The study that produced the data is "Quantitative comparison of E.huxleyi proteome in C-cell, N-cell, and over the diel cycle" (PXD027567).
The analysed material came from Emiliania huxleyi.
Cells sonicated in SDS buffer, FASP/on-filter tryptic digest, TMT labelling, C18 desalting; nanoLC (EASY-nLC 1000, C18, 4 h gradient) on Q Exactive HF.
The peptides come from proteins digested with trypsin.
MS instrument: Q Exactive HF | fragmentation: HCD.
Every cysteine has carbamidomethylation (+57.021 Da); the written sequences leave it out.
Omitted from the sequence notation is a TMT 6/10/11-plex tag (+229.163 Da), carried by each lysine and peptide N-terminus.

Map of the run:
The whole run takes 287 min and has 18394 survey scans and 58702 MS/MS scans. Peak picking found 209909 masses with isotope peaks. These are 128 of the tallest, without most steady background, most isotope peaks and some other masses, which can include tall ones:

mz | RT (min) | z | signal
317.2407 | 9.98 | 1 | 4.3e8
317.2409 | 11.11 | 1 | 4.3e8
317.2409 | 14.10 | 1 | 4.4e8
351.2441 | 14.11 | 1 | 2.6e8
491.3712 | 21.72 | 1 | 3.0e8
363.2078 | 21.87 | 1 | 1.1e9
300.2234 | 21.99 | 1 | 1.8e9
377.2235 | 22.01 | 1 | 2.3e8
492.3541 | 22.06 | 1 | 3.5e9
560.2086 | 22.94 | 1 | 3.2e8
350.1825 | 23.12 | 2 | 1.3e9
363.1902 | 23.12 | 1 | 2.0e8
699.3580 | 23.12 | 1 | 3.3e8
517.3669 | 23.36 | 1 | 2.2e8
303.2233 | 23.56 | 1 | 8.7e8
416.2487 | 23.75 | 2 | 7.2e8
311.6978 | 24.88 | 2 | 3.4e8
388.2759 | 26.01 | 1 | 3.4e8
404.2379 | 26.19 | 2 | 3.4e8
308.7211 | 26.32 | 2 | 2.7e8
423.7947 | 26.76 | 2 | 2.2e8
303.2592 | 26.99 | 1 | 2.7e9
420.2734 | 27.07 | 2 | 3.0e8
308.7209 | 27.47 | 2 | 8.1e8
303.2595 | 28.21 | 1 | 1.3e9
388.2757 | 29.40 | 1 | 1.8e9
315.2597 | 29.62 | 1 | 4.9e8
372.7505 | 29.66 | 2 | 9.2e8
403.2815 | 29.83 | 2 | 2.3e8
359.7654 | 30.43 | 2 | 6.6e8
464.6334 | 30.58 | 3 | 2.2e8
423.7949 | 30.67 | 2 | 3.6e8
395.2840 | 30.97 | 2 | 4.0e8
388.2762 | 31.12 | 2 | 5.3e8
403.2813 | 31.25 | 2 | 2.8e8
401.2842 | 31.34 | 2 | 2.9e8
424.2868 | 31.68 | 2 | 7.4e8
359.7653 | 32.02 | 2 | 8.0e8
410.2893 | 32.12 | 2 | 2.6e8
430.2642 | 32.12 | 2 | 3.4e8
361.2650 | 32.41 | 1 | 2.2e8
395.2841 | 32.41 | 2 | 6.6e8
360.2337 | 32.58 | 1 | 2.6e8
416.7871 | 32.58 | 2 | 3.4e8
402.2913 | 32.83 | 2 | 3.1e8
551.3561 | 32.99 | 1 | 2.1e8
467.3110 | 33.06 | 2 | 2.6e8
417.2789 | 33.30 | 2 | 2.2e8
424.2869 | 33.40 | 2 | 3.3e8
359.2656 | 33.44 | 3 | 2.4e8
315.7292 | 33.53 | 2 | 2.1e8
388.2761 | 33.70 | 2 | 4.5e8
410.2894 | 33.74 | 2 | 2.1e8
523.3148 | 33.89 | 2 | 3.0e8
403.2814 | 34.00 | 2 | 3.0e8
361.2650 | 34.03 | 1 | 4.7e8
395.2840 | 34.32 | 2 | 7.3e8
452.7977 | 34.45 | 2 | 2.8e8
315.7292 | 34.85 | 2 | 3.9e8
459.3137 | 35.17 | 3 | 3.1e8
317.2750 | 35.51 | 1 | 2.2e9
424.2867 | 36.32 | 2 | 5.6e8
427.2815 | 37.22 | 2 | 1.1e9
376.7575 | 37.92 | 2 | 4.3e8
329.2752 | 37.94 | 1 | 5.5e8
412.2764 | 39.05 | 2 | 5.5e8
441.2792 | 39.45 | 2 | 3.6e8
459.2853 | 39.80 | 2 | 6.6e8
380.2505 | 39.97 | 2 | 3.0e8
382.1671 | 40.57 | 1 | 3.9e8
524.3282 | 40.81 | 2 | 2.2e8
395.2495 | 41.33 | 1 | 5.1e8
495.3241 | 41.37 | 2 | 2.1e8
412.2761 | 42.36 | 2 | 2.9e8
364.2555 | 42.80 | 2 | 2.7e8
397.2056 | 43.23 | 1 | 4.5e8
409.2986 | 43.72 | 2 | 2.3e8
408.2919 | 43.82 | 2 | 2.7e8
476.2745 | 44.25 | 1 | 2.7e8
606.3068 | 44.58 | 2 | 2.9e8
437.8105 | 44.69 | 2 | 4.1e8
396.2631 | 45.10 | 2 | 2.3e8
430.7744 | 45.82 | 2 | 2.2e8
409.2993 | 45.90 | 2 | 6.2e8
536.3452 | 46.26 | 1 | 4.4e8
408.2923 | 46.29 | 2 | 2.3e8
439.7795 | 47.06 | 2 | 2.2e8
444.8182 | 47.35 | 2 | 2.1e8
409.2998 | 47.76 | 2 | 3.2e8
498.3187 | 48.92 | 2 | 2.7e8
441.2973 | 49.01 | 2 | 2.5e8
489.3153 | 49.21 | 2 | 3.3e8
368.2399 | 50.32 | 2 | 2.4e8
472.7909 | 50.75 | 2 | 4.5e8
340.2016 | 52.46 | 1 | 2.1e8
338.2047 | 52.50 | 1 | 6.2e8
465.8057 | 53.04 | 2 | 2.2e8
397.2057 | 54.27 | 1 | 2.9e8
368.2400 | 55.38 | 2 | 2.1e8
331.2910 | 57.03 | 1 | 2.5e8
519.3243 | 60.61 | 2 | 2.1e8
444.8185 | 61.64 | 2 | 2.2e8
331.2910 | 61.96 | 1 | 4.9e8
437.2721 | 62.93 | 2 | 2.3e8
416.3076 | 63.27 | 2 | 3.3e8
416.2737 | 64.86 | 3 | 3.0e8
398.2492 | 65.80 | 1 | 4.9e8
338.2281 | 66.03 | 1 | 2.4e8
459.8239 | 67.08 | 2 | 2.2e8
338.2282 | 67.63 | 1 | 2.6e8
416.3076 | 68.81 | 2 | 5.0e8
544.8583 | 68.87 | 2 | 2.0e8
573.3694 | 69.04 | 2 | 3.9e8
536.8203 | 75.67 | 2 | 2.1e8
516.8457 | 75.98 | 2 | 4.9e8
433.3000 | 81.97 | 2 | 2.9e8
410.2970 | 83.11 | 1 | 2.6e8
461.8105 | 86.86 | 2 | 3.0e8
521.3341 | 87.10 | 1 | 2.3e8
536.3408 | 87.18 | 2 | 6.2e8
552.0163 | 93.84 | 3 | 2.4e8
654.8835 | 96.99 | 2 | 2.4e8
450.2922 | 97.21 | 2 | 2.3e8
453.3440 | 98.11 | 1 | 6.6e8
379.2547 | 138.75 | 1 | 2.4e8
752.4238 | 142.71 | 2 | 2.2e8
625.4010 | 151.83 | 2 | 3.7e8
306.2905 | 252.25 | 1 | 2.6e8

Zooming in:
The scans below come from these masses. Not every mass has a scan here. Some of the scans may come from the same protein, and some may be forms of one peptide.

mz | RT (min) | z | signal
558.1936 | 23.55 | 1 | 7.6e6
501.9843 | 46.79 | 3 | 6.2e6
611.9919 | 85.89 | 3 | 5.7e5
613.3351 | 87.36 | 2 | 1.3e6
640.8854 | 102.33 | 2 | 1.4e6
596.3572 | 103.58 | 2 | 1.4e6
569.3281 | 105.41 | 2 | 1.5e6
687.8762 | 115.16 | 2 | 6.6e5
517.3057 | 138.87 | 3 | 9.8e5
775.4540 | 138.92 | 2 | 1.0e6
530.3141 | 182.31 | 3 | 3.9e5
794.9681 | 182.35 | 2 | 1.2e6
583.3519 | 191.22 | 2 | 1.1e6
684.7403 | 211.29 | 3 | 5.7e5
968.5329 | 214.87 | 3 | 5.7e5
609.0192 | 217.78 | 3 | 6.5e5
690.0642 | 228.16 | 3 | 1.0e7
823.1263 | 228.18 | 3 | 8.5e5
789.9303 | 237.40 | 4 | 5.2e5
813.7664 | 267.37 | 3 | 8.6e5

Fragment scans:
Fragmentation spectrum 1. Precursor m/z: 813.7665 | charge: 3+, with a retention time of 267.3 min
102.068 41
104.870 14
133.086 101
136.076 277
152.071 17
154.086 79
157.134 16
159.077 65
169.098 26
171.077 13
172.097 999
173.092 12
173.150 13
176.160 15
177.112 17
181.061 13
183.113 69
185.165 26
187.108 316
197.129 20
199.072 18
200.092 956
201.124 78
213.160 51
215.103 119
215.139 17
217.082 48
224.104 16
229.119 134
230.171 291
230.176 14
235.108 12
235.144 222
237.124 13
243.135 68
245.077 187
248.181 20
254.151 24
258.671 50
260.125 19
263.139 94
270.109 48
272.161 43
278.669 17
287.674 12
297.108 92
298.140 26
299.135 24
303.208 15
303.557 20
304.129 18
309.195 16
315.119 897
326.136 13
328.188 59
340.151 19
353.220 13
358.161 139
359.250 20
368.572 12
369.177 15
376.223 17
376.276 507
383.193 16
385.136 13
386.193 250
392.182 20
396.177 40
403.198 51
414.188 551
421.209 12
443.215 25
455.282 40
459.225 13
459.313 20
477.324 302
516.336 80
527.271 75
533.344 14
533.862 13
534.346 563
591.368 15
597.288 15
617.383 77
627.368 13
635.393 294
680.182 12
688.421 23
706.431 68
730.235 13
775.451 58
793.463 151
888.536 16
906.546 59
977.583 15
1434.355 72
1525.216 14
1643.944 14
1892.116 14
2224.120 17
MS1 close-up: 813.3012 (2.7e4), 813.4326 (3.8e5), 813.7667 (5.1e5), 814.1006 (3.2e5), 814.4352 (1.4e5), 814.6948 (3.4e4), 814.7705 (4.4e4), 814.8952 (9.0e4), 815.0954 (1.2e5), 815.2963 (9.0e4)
Likeliest peptide: unknown

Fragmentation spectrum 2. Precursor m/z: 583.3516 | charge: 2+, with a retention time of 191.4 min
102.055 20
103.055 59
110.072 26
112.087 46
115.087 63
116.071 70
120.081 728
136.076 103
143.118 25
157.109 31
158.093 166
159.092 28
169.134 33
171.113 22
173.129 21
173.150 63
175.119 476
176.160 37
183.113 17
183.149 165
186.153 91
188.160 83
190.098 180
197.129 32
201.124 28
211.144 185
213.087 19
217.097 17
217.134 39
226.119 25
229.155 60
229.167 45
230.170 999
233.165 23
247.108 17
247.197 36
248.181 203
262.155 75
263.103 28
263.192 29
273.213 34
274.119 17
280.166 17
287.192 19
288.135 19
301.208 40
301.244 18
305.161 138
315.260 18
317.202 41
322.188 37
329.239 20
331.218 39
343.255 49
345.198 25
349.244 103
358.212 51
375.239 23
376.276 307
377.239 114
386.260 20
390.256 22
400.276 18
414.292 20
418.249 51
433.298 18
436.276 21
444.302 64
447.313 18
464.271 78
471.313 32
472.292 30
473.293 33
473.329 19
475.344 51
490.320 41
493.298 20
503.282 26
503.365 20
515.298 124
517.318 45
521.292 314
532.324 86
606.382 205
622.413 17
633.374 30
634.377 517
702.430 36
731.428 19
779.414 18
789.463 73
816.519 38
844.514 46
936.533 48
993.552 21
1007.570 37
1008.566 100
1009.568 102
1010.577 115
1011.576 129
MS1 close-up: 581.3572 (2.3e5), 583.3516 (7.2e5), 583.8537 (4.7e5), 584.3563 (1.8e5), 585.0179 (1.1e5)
Likeliest peptide: FSGLPLFR
Reliability: 0.99
Protein: Uncharacterized protein (EMIHUDRAFT_450046, R1EXD8)
Labelled peaks:
175.119	y1
322.188	y2
532.324	y4
702.430	y6
789.463	y7
377.239	b1
464.271	b2
521.292	b3
634.377	b4
731.428	b5
844.514	b6
157.109	y1-H2O
158.093	y1-NH3
305.161	y2-NH3
418.249	y3-NH3
515.298	y4-NH3
503.282	b3-H2O
349.244	a1
436.276	a2
493.298	a3
606.382	a4
816.519	a6
358.212	internal PLF
112.087	immonium R-NH3
120.081	immonium F
230.170	whole tag

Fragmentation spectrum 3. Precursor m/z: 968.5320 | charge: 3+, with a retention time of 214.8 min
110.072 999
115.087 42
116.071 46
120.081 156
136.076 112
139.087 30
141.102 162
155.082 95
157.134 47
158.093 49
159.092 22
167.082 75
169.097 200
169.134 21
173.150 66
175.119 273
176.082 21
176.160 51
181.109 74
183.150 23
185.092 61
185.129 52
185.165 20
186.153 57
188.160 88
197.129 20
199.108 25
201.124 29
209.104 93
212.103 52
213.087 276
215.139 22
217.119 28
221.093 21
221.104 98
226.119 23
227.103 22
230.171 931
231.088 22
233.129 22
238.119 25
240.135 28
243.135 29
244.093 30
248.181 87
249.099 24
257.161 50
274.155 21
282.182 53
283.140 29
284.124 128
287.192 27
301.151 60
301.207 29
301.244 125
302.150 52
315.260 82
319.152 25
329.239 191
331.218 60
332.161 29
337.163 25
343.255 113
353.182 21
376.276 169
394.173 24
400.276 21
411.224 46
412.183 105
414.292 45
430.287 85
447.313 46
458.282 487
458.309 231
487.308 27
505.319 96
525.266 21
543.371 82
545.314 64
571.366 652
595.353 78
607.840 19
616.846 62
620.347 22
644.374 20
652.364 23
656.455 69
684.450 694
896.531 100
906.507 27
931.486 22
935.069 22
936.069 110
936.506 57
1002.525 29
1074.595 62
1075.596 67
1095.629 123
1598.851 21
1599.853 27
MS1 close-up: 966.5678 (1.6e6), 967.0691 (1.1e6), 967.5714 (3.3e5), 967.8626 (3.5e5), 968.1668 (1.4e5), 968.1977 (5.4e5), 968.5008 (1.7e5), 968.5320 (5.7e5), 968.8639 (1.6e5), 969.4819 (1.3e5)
Likeliest peptide: VELIPDAQHAPALENPAYVADAIVR isolated at M+2
Reliability: 0.99
Protein: AB hydrolase-1 domain-containing protein (EMIHUDRAFT_440689, R1FRS8)
Labelled peaks:
175.119	y1
458.309	y4
644.374	y6
906.507	y8
1074.595	y10
1598.851	y15
329.239	b1
458.282	b2
571.366	b3
684.450	b4
896.531	b6
1095.629	b8
616.846	b9++
652.364	b10++
158.093	y1-NH3
257.161	y2-NH3
607.840	b9-H2O++
301.244	a1
430.287	a2
543.371	a3
656.455	a4
141.102	internal AP-CO
157.134	internal AL-CO
169.097	internal AP
181.109	internal HA-CO
185.092	internal PD-CO
185.129	internal AL
209.104	internal HA
212.103	internal NP
213.087	internal PD
215.139	internal EL-CO
240.135	internal APA
243.135	internal EL
244.093	internal EN
282.182	internal PAL
283.140	internal NPA
284.124	internal PDA
332.161	internal PAY
337.163	internal AQH
411.224	internal PALE
412.183	internal PDAQ
525.266	internal PALEN
110.072	immonium H
136.076	immonium Y
230.171	whole tag
1075.596	y10 iso1
1599.853	y15 iso1

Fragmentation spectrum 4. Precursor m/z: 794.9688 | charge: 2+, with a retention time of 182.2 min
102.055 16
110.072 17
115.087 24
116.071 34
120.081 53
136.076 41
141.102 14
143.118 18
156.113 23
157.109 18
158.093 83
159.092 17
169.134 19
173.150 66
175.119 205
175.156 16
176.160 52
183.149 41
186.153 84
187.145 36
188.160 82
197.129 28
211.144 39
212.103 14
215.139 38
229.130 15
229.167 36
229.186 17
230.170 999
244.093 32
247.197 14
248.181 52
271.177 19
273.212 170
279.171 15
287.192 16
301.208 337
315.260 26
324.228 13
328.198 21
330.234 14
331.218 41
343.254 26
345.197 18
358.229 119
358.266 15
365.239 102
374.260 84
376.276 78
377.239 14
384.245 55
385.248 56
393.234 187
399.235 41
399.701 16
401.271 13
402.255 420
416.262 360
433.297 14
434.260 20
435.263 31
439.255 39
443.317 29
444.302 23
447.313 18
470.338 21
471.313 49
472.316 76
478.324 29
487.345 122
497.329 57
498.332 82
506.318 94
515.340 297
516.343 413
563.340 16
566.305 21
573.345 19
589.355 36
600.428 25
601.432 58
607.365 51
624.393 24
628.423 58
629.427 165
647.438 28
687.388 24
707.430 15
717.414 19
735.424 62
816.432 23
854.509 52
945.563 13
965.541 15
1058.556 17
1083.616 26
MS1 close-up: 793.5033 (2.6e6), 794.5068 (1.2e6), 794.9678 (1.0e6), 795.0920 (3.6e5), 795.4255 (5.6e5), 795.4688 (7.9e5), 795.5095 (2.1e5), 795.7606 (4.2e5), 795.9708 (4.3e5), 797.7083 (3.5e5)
Likeliest peptide: YLTQPLLDAGLR
Reliability: 0.99
Protein: AB hydrolase-1 domain-containing protein (EMIHUDRAFT_440689, R1FRS8)
Labelled peaks:
175.119	y1
416.262	y4
854.509	y8
1083.616	y10
393.234	b1
506.318	b2
607.365	b3
735.424	b4
945.563	b6
157.109	y1-H2O
158.093	y1-NH3
271.177	y2-NH3
328.198	y3-NH3
399.235	y4-NH3
965.541	y9-NH3
589.355	b3-H2O
717.414	b4-H2O
365.239	a1
478.324	a2
707.430	a4
244.093	internal DAG
324.228	internal PLL
439.255	internal PLLD
136.076	immonium Y
230.170	whole tag

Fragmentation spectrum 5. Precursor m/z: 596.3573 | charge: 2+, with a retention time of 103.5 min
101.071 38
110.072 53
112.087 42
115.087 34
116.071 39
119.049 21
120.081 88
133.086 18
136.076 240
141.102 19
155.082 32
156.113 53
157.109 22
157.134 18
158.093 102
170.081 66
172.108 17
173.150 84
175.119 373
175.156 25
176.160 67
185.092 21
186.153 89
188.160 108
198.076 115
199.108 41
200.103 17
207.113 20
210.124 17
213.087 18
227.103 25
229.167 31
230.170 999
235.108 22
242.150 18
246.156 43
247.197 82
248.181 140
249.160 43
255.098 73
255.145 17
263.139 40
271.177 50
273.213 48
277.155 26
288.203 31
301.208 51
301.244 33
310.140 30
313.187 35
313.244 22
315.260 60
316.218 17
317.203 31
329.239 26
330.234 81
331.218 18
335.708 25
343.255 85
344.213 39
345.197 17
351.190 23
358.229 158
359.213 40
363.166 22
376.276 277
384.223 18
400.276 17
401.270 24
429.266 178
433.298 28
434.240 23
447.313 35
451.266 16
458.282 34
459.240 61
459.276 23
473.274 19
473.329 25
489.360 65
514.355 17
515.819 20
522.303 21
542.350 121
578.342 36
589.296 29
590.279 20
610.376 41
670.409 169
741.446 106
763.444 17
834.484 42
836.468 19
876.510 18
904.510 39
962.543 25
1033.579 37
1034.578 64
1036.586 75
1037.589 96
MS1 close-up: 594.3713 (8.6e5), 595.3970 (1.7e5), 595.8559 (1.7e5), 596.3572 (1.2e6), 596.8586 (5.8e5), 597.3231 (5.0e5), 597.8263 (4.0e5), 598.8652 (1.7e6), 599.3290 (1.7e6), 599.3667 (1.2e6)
Likeliest peptide: QALQAYLR
Reliability: 0.99
Protein: AB hydrolase-1 domain-containing protein (EMIHUDRAFT_440689, R1FRS8)
Labelled peaks:
175.119	y1
288.203	y2
451.266	y3
522.303	y4
763.444	y6
834.484	y7
358.229	b1
429.266	b2
542.350	b3
670.409	b4
741.446	b5
904.510	b6
157.109	y1-H2O
158.093	y1-NH3
271.177	y2-NH3
434.240	y3-NH3
330.234	a1
401.270	a2
514.355	a3
876.510	a6
313.187	internal ALQ
363.166	internal QAY
384.223	internal ALQA
101.071	immonium Q
112.087	immonium R-NH3
136.076	immonium Y
230.170	whole tag

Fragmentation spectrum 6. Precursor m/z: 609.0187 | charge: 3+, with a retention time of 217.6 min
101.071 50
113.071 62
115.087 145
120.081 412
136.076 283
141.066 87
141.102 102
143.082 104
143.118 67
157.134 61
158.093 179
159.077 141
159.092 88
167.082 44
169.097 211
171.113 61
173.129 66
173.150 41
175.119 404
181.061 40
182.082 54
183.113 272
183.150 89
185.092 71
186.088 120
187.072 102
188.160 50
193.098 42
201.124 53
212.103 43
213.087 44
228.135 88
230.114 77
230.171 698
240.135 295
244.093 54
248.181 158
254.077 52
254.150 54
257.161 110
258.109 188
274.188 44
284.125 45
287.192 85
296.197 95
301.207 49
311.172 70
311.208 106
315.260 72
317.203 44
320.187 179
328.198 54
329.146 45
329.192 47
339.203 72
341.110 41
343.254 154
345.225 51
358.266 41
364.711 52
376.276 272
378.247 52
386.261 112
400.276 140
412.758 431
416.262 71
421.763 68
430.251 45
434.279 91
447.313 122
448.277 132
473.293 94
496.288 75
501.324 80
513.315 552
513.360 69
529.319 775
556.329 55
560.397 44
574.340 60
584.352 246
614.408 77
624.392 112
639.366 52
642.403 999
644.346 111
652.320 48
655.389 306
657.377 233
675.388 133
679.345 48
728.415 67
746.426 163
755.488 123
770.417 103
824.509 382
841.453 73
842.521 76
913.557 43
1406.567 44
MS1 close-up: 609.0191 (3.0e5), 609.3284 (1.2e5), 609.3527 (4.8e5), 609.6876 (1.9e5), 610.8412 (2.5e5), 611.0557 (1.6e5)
Likeliest peptide: LGELLSAAADAAPAAVR
Reliability: 0.99
Protein: TOG domain-containing protein (EMIHUDRAFT_468400, R1D5W4)
Labelled peaks:
175.119	y1
274.188	y2
345.225	y3
416.262	y4
513.315	y5
257.161	y5++
584.352	y6
655.389	y7
328.198	y7++
770.417	y8
841.453	y9
343.254	b1
400.276	b2
529.319	b3
642.403	b4
755.488	b5
842.521	b6
913.557	b7
158.093	y1-NH3
496.288	y5-NH3
624.392	b4-H2O
824.509	b6-H2O
315.260	a1
501.324	a3
614.408	a4
212.103	internal SAA-H2O
230.114	internal SAA
240.135	internal AAP
258.109	internal AAD
311.172	internal AAPA
329.146	internal AAAD
339.203	internal PAAV
230.171	whole tag

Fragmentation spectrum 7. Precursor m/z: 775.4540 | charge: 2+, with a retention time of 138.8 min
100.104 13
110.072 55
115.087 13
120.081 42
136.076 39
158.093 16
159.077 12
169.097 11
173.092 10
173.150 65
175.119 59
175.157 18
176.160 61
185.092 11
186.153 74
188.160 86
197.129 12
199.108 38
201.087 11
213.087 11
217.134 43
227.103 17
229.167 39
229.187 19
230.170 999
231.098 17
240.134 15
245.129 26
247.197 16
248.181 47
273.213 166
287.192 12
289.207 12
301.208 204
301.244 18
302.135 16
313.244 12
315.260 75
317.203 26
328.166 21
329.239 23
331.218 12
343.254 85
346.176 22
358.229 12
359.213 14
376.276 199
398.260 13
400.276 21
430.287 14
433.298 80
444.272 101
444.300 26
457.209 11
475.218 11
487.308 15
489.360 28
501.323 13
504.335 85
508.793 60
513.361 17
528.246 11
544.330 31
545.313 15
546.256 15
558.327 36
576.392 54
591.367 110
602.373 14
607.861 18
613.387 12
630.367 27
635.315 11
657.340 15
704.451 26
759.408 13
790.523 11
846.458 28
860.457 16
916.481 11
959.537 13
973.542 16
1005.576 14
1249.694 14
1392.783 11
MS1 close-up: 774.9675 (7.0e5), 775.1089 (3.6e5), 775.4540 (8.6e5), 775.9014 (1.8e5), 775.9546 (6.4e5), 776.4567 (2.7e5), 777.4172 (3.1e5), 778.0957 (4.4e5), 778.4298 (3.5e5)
Likeliest peptide: APFTEAISAGK
Reliability: 0.99
Protein: AB hydrolase-1 domain-containing protein (EMIHUDRAFT_440689, R1FRS8)
Labelled peaks:
376.276	y1
433.298	y2
504.335	y3
591.367	y4
704.451	y5
1005.576	y8
1249.694	y10
301.208	b1
398.260	b2
846.458	b6
959.537	b7
487.308	y3-NH3
273.213	a1
302.135	internal TEA
328.166	internal PFT-H2O
346.176	internal PFT
475.218	internal PFTE
546.256	internal PFTEA
120.081	immonium F
230.170	whole tag

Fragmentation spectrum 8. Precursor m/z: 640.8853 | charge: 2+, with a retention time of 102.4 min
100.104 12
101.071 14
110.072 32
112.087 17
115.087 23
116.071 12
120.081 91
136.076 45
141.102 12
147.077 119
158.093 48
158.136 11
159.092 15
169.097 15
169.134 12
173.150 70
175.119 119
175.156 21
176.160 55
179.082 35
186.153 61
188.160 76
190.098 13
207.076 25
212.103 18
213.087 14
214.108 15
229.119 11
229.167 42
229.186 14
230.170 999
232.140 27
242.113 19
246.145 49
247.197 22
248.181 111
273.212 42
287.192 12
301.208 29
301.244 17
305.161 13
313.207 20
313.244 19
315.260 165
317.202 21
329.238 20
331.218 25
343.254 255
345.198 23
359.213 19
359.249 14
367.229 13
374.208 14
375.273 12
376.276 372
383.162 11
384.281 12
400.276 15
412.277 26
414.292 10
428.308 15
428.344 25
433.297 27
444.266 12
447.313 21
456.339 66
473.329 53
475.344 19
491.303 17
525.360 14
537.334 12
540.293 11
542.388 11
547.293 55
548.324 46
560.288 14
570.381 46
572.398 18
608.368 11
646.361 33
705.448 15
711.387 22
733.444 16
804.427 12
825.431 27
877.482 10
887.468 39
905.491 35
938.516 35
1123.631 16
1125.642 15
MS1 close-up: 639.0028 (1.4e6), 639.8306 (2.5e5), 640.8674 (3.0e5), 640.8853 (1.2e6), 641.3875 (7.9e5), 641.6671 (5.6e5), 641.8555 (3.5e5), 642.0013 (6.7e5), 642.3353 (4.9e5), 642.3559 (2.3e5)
Likeliest peptide: LINYGDK
Reliability: 0.99
Protein: 6-phosphofructo-2-kinase domain-containing protein (EHUX00137_LOCUS33962, A0A7S3T9Z6)
Labelled peaks:
376.276	y1
491.303	y2
548.324	y3
711.387	y4
825.431	y5
938.516	y6
343.254	b1
456.339	b2
570.381	b3
733.444	b4
905.491	b6
359.249	y1-NH3
315.260	a1
428.344	a2
542.388	a3
705.448	a4
136.076	immonium Y
230.170	whole tag

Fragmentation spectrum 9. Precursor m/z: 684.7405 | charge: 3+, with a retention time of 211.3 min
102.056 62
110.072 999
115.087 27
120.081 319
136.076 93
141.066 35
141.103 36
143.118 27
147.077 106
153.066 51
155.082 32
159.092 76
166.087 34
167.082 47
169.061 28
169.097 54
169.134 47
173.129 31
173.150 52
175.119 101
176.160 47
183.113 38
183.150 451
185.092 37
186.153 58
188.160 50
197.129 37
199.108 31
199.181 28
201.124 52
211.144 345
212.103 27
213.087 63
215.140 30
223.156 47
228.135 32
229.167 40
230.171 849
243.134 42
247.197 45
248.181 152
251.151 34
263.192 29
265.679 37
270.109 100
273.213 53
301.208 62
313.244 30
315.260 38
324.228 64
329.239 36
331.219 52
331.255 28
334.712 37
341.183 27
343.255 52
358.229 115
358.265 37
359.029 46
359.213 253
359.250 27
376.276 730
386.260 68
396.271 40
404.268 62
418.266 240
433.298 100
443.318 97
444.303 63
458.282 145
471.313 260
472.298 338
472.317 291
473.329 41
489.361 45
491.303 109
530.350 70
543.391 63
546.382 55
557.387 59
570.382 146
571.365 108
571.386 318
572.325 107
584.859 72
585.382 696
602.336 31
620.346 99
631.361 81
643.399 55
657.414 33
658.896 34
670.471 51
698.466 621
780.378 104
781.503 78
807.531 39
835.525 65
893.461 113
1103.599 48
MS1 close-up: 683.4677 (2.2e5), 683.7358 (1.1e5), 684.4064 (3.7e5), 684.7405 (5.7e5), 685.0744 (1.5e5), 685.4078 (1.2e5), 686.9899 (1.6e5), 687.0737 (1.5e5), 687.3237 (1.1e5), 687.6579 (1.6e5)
Likeliest peptide: not identified

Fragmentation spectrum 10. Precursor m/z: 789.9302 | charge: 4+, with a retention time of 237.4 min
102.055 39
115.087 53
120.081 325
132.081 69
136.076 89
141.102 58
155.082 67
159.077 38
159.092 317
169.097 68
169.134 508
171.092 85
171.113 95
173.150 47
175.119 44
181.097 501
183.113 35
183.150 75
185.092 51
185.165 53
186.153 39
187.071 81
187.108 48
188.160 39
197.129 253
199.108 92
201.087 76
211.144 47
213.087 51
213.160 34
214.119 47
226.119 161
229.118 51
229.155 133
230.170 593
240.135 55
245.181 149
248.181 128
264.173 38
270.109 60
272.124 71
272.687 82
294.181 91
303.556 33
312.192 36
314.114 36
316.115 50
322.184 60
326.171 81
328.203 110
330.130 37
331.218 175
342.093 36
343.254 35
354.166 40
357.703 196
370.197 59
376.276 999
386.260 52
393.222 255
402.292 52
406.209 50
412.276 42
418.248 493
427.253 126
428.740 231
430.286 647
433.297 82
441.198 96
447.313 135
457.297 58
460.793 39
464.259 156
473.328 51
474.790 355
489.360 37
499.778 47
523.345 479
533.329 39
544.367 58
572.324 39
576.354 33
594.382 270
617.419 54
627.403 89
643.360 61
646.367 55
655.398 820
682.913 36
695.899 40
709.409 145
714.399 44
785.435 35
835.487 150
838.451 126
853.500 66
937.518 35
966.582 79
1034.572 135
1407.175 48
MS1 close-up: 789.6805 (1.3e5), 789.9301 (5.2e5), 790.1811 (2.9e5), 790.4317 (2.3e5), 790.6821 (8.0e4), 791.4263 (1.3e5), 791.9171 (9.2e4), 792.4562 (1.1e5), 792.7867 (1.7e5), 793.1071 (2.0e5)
Likeliest peptide: TVPQPTLVLWGEEDDVLPVEDAFK isolated at M+1
Reliability: 0.99
Protein: AB hydrolase-1 domain-containing protein (EMIHUDRAFT_440689, R1FRS8)
Labelled peaks:
376.276	y1
523.345	y2
594.382	y3
709.409	y4
838.451	y5
937.518	y6
1034.572	y7
331.218	b1
430.286	b2
655.398	b4
853.500	b6
966.582	b7
412.276	b2-H2O
835.487	b6-H2O
402.292	a2
627.403	a4
294.181	internal PTL-H2O
312.192	internal PTL
316.115	internal GEE
326.171	internal PVE
330.130	internal DDV
441.198	internal PVED
102.055	immonium E
120.081	immonium F
159.092	immonium W
230.170	whole tag

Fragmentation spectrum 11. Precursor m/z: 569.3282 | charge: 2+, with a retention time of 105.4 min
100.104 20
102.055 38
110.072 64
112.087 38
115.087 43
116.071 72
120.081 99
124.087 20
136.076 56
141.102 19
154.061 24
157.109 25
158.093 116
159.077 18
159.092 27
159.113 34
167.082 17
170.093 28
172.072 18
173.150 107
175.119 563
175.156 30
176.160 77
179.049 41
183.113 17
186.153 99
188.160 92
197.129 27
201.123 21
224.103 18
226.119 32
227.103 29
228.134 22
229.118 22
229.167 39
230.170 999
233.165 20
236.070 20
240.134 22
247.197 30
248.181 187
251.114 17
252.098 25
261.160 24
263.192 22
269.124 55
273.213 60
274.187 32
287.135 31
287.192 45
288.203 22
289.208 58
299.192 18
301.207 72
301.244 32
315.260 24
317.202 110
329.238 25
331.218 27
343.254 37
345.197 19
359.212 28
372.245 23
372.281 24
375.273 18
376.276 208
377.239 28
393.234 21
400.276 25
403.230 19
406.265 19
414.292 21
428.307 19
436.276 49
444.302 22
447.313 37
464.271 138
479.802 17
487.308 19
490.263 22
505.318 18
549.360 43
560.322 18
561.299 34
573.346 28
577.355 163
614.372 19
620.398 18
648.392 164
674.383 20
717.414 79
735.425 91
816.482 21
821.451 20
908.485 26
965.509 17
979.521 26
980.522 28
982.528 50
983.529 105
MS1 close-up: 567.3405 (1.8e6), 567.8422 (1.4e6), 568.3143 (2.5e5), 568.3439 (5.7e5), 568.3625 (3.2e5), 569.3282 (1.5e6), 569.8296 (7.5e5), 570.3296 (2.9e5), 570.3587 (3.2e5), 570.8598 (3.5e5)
Likeliest peptide: AYIADVTR
Reliability: 0.40
Protein: sphingomyelin phosphodiesterase (EMIHUDRAFT_197433, R1BYI4), if the peptide is right
Labelled peaks:
175.119	y1
490.263	y4
561.299	y5
674.383	y6
301.207	b1
464.271	b2
577.355	b3
648.392	b4
157.109	y1-H2O
158.093	y1-NH3
273.213	a1
436.276	a2
549.360	a3
620.398	a4
560.322	precursor-H2O++
112.087	immonium R-NH3
136.076	immonium Y
230.170	whole tag

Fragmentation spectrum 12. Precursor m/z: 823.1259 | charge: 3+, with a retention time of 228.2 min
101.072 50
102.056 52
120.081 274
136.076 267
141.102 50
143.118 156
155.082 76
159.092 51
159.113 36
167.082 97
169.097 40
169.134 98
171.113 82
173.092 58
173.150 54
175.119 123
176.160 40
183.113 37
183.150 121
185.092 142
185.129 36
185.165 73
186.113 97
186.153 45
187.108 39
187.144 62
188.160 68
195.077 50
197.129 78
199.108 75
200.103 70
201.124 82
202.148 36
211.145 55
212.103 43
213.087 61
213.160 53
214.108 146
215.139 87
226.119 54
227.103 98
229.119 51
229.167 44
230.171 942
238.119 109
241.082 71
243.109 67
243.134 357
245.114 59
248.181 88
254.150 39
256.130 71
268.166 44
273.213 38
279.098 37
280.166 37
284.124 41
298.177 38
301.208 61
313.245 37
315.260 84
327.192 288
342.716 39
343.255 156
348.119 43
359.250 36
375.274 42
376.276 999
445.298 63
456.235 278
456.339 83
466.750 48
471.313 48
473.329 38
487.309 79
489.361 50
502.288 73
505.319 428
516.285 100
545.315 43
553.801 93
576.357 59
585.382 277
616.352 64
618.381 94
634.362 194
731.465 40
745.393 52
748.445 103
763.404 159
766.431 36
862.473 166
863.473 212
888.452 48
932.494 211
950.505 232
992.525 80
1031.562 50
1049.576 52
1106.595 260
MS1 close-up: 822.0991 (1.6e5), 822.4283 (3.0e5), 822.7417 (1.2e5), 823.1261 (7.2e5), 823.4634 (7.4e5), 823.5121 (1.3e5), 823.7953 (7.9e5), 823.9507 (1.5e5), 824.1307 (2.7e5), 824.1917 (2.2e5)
Likeliest peptide: LLEYDSVGIATTLVEEEK
Reliability: 0.99
Protein: Uncharacterized protein (EMIHUDRAFT_450046, R1EXD8)
Labelled peaks:
376.276	y1
505.319	y2
634.362	y3
763.404	y4
862.473	y5
343.255	b1
456.339	b2
585.382	b3
748.445	b4
863.473	b5
950.505	b6
1049.576	b7
1106.595	b8
359.250	y1-NH3
487.309	y2-H2O
616.352	y3-H2O
745.393	y4-H2O
932.494	b6-H2O
1031.562	b7-H2O
315.260	a1
102.056	immonium E
136.076	immonium Y
230.171	whole tag

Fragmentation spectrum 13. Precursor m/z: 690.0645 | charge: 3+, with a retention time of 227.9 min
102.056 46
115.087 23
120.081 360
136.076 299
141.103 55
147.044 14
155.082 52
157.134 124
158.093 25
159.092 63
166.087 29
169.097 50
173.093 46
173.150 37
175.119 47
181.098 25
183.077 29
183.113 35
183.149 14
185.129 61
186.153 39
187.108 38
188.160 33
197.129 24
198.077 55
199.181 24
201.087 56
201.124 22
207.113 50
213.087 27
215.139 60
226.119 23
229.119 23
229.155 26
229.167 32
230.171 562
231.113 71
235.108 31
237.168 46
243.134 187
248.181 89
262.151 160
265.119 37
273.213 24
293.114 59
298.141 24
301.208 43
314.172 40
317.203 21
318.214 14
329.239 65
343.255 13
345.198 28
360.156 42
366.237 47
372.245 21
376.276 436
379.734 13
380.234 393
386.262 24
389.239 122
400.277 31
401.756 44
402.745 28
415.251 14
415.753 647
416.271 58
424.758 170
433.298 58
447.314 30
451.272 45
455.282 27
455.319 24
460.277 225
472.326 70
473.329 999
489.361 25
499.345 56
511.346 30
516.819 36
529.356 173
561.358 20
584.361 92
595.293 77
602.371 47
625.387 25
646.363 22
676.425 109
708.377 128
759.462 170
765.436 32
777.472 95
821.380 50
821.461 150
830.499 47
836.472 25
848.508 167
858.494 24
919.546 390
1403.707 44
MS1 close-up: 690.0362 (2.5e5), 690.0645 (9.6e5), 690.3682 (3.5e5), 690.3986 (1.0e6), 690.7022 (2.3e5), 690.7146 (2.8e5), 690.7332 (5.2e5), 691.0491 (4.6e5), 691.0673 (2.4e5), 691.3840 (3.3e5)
Likeliest peptide: no peptide assigned

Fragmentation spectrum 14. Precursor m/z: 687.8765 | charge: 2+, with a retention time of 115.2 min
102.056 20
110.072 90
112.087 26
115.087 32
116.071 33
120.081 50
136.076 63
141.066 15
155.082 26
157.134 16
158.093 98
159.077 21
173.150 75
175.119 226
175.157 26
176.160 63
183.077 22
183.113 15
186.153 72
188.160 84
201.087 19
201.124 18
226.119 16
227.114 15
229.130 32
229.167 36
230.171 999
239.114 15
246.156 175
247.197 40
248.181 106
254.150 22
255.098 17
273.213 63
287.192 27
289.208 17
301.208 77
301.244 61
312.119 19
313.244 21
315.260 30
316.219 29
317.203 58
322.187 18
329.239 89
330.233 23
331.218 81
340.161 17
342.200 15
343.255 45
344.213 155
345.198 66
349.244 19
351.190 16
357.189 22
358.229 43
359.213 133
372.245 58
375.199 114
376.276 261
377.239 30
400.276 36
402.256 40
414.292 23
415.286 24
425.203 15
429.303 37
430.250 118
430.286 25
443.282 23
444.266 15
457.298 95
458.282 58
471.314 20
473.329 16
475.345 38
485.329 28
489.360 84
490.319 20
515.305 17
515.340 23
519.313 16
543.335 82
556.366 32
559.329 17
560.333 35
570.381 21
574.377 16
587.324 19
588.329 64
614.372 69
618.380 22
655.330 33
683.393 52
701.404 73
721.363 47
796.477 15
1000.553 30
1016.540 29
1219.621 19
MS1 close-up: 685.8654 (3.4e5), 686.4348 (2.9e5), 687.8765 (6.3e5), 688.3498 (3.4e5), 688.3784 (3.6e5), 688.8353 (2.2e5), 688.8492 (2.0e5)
Likeliest peptide: EALASLADEAR
Reliability: 0.99
Protein: TOG domain-containing protein (EMIHUDRAFT_468400, R1D5W4)
Labelled peaks:
175.119	y1
246.156	y2
375.199	y3
1016.540	y10
359.213	b1
430.250	b2
543.335	b3
614.372	b4
701.404	b5
1000.553	b8
158.093	y1-NH3
229.130	y2-NH3
357.189	y3-H2O
683.393	b5-H2O
796.477	b6-H2O
331.218	a1
402.256	a2
515.340	a3
102.056	immonium E
112.087	immonium R-NH3
230.171	whole tag

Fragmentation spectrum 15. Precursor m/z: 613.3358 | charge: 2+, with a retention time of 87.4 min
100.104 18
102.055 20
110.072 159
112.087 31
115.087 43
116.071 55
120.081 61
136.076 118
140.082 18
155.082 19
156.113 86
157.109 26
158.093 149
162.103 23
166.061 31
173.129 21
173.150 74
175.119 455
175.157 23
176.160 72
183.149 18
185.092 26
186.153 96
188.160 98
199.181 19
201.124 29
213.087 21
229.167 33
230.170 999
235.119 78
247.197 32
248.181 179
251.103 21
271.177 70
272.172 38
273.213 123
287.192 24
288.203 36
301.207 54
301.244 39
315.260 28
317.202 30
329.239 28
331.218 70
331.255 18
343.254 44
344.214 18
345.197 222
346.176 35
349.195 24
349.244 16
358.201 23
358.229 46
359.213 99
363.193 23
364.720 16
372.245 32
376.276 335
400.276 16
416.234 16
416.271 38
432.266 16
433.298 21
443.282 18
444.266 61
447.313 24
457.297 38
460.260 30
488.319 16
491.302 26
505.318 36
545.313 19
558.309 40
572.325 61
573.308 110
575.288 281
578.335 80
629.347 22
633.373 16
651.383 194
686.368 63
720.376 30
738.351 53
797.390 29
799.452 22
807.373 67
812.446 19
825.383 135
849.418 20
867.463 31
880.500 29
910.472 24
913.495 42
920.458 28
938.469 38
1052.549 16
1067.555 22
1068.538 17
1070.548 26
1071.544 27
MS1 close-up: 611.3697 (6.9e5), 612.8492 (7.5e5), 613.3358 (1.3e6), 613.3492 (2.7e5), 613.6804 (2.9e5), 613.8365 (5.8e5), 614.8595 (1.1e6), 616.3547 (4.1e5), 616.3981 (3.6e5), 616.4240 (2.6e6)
Likeliest peptide: ETDYSILR
Reliability: 0.99
Protein: K Homology domain-containing protein (EHUX00137_LOCUS7487, A0A7S3RSY8)
Labelled peaks:
175.119	y1
288.203	y2
488.319	y4
651.383	y5
867.463	y7
359.213	b1
460.260	b2
575.288	b3
738.351	b4
825.383	b5
938.469	b6
157.109	y1-H2O
158.093	y1-NH3
271.177	y2-NH3
633.373	y5-H2O
807.373	b5-H2O
920.458	b6-H2O
331.218	a1
432.266	a2
797.390	a5
910.472	a6
102.055	immonium E
112.087	immonium R-NH3
136.076	immonium Y
230.170	whole tag
Likely also present: GAVDGGLNIPHSDK (3+, m/z 613.35): b2 358.229, y1 376.276, b3 457.297, y2 491.302, b4 572.325, y3 578.335, b5 629.347, b6 686.368, b7 799.452, y5 812.446, b8 913.495

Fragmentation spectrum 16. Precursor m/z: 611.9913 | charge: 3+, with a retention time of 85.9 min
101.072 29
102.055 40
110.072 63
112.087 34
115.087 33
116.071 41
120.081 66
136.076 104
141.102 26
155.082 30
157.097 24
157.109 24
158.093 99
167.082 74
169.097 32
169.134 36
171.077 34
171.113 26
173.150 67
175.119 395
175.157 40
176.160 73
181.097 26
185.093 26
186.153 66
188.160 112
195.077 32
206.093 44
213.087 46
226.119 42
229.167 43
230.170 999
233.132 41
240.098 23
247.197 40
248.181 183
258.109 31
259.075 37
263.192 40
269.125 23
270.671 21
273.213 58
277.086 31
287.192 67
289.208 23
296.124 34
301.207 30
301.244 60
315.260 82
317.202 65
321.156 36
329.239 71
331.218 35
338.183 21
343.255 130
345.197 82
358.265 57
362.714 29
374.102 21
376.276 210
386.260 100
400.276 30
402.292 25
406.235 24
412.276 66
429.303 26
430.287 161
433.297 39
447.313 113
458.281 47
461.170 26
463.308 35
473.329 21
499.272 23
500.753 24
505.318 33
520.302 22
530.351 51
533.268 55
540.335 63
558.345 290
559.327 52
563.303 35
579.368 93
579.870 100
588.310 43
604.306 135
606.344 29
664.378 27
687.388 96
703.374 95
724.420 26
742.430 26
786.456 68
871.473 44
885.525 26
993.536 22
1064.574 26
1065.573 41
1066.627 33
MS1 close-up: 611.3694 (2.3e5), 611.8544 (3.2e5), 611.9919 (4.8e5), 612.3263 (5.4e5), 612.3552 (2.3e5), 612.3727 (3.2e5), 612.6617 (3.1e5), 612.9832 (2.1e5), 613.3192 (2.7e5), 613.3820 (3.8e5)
Likeliest peptide: ISQPSEM[Oxidation]IVATQER
Reliability: 0.99
Protein: K Homology domain-containing protein (EHUX00137_LOCUS7487, A0A7S3RSY8)
Labelled peaks:
175.119	y1
533.268	y4
604.306	y5
703.374	y6
343.255	b1
430.287	b2
558.345	b3
742.430	b5
871.473	b6
157.109	y1-H2O
158.093	y1-NH3
412.276	b2-H2O
540.335	b3-H2O
724.420	b5-H2O
315.260	a1
402.292	a2
530.351	a3
461.170	internal PSEM[Oxidation]
101.072	immonium Q
102.055	immonium E
112.087	immonium R-NH3
230.170	whole tag

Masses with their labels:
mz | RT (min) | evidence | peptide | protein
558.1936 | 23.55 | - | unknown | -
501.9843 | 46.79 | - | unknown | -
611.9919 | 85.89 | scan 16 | ISQPSEM[Oxidation]IVATQER | K Homology domain-containing protein (A0A7S3RSY8)
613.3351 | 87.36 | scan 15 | ETDYSILR | K Homology domain-containing protein (A0A7S3RSY8)
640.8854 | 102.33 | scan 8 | LINYGDK | 6-phosphofructo-2-kinase domain-containing protein (A0A7S3T9Z6)
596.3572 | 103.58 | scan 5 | QALQAYLR | AB hydrolase-1 domain-containing protein (R1FRS8)
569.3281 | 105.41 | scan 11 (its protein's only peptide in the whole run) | AYIADVTR (only a guess) | sphingomyelin phosphodiesterase (R1BYI4), if the peptide is right (rests on one peptide)
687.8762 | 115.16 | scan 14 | EALASLADEAR | TOG domain-containing protein (R1D5W4)
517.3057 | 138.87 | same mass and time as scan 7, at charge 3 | APFTEAISAGK | AB hydrolase-1 domain-containing protein (R1FRS8)
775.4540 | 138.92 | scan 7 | APFTEAISAGK | AB hydrolase-1 domain-containing protein (R1FRS8)
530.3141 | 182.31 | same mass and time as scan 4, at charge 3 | YLTQPLLDAGLR | AB hydrolase-1 domain-containing protein (R1FRS8)
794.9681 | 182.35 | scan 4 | YLTQPLLDAGLR | AB hydrolase-1 domain-containing protein (R1FRS8)
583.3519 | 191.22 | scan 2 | FSGLPLFR | Uncharacterized protein (R1EXD8)
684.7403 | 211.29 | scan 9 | unknown | -
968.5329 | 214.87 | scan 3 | VELIPDAQHAPALENPAYVADAIVR isolated at M+2 | AB hydrolase-1 domain-containing protein (R1FRS8)
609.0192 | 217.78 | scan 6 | LGELLSAAADAAPAAVR | TOG domain-containing protein (R1D5W4)
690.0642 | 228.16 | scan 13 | unknown | -
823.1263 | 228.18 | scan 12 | LLEYDSVGIATTLVEEEK | Uncharacterized protein (R1EXD8)
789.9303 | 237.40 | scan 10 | TVPQPTLVLWGEEDDVLPVEDAFK isolated at M+1 | AB hydrolase-1 domain-containing protein (R1FRS8)
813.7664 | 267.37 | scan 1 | unknown | -

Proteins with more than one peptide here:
- Scans 2 and 12: 2 peptides of Uncharacterized protein (EMIHUDRAFT_450046, R1EXD8). These scans cover residues 87-94 and 107-124 of its 154 residues.
- Scans 3, 4, 5, 7 and 10: 5 peptides of AB hydrolase-1 domain-containing protein (EMIHUDRAFT_440689, R1FRS8). These scans cover residues 212-223, 238-248, 350-357, 372-395 and 406-430 of its 447 residues.
- Scans 6 and 14: 2 peptides of TOG domain-containing protein (EMIHUDRAFT_468400, R1D5W4). These scans cover residues 802-818 and 2212-2222 of its 2580 residues.
- Scans 15 and 16: 2 peptides of K Homology domain-containing protein (EHUX00137_LOCUS7487, A0A7S3RSY8). These scans cover residues 203-216 and 249-256 of its 309 residues.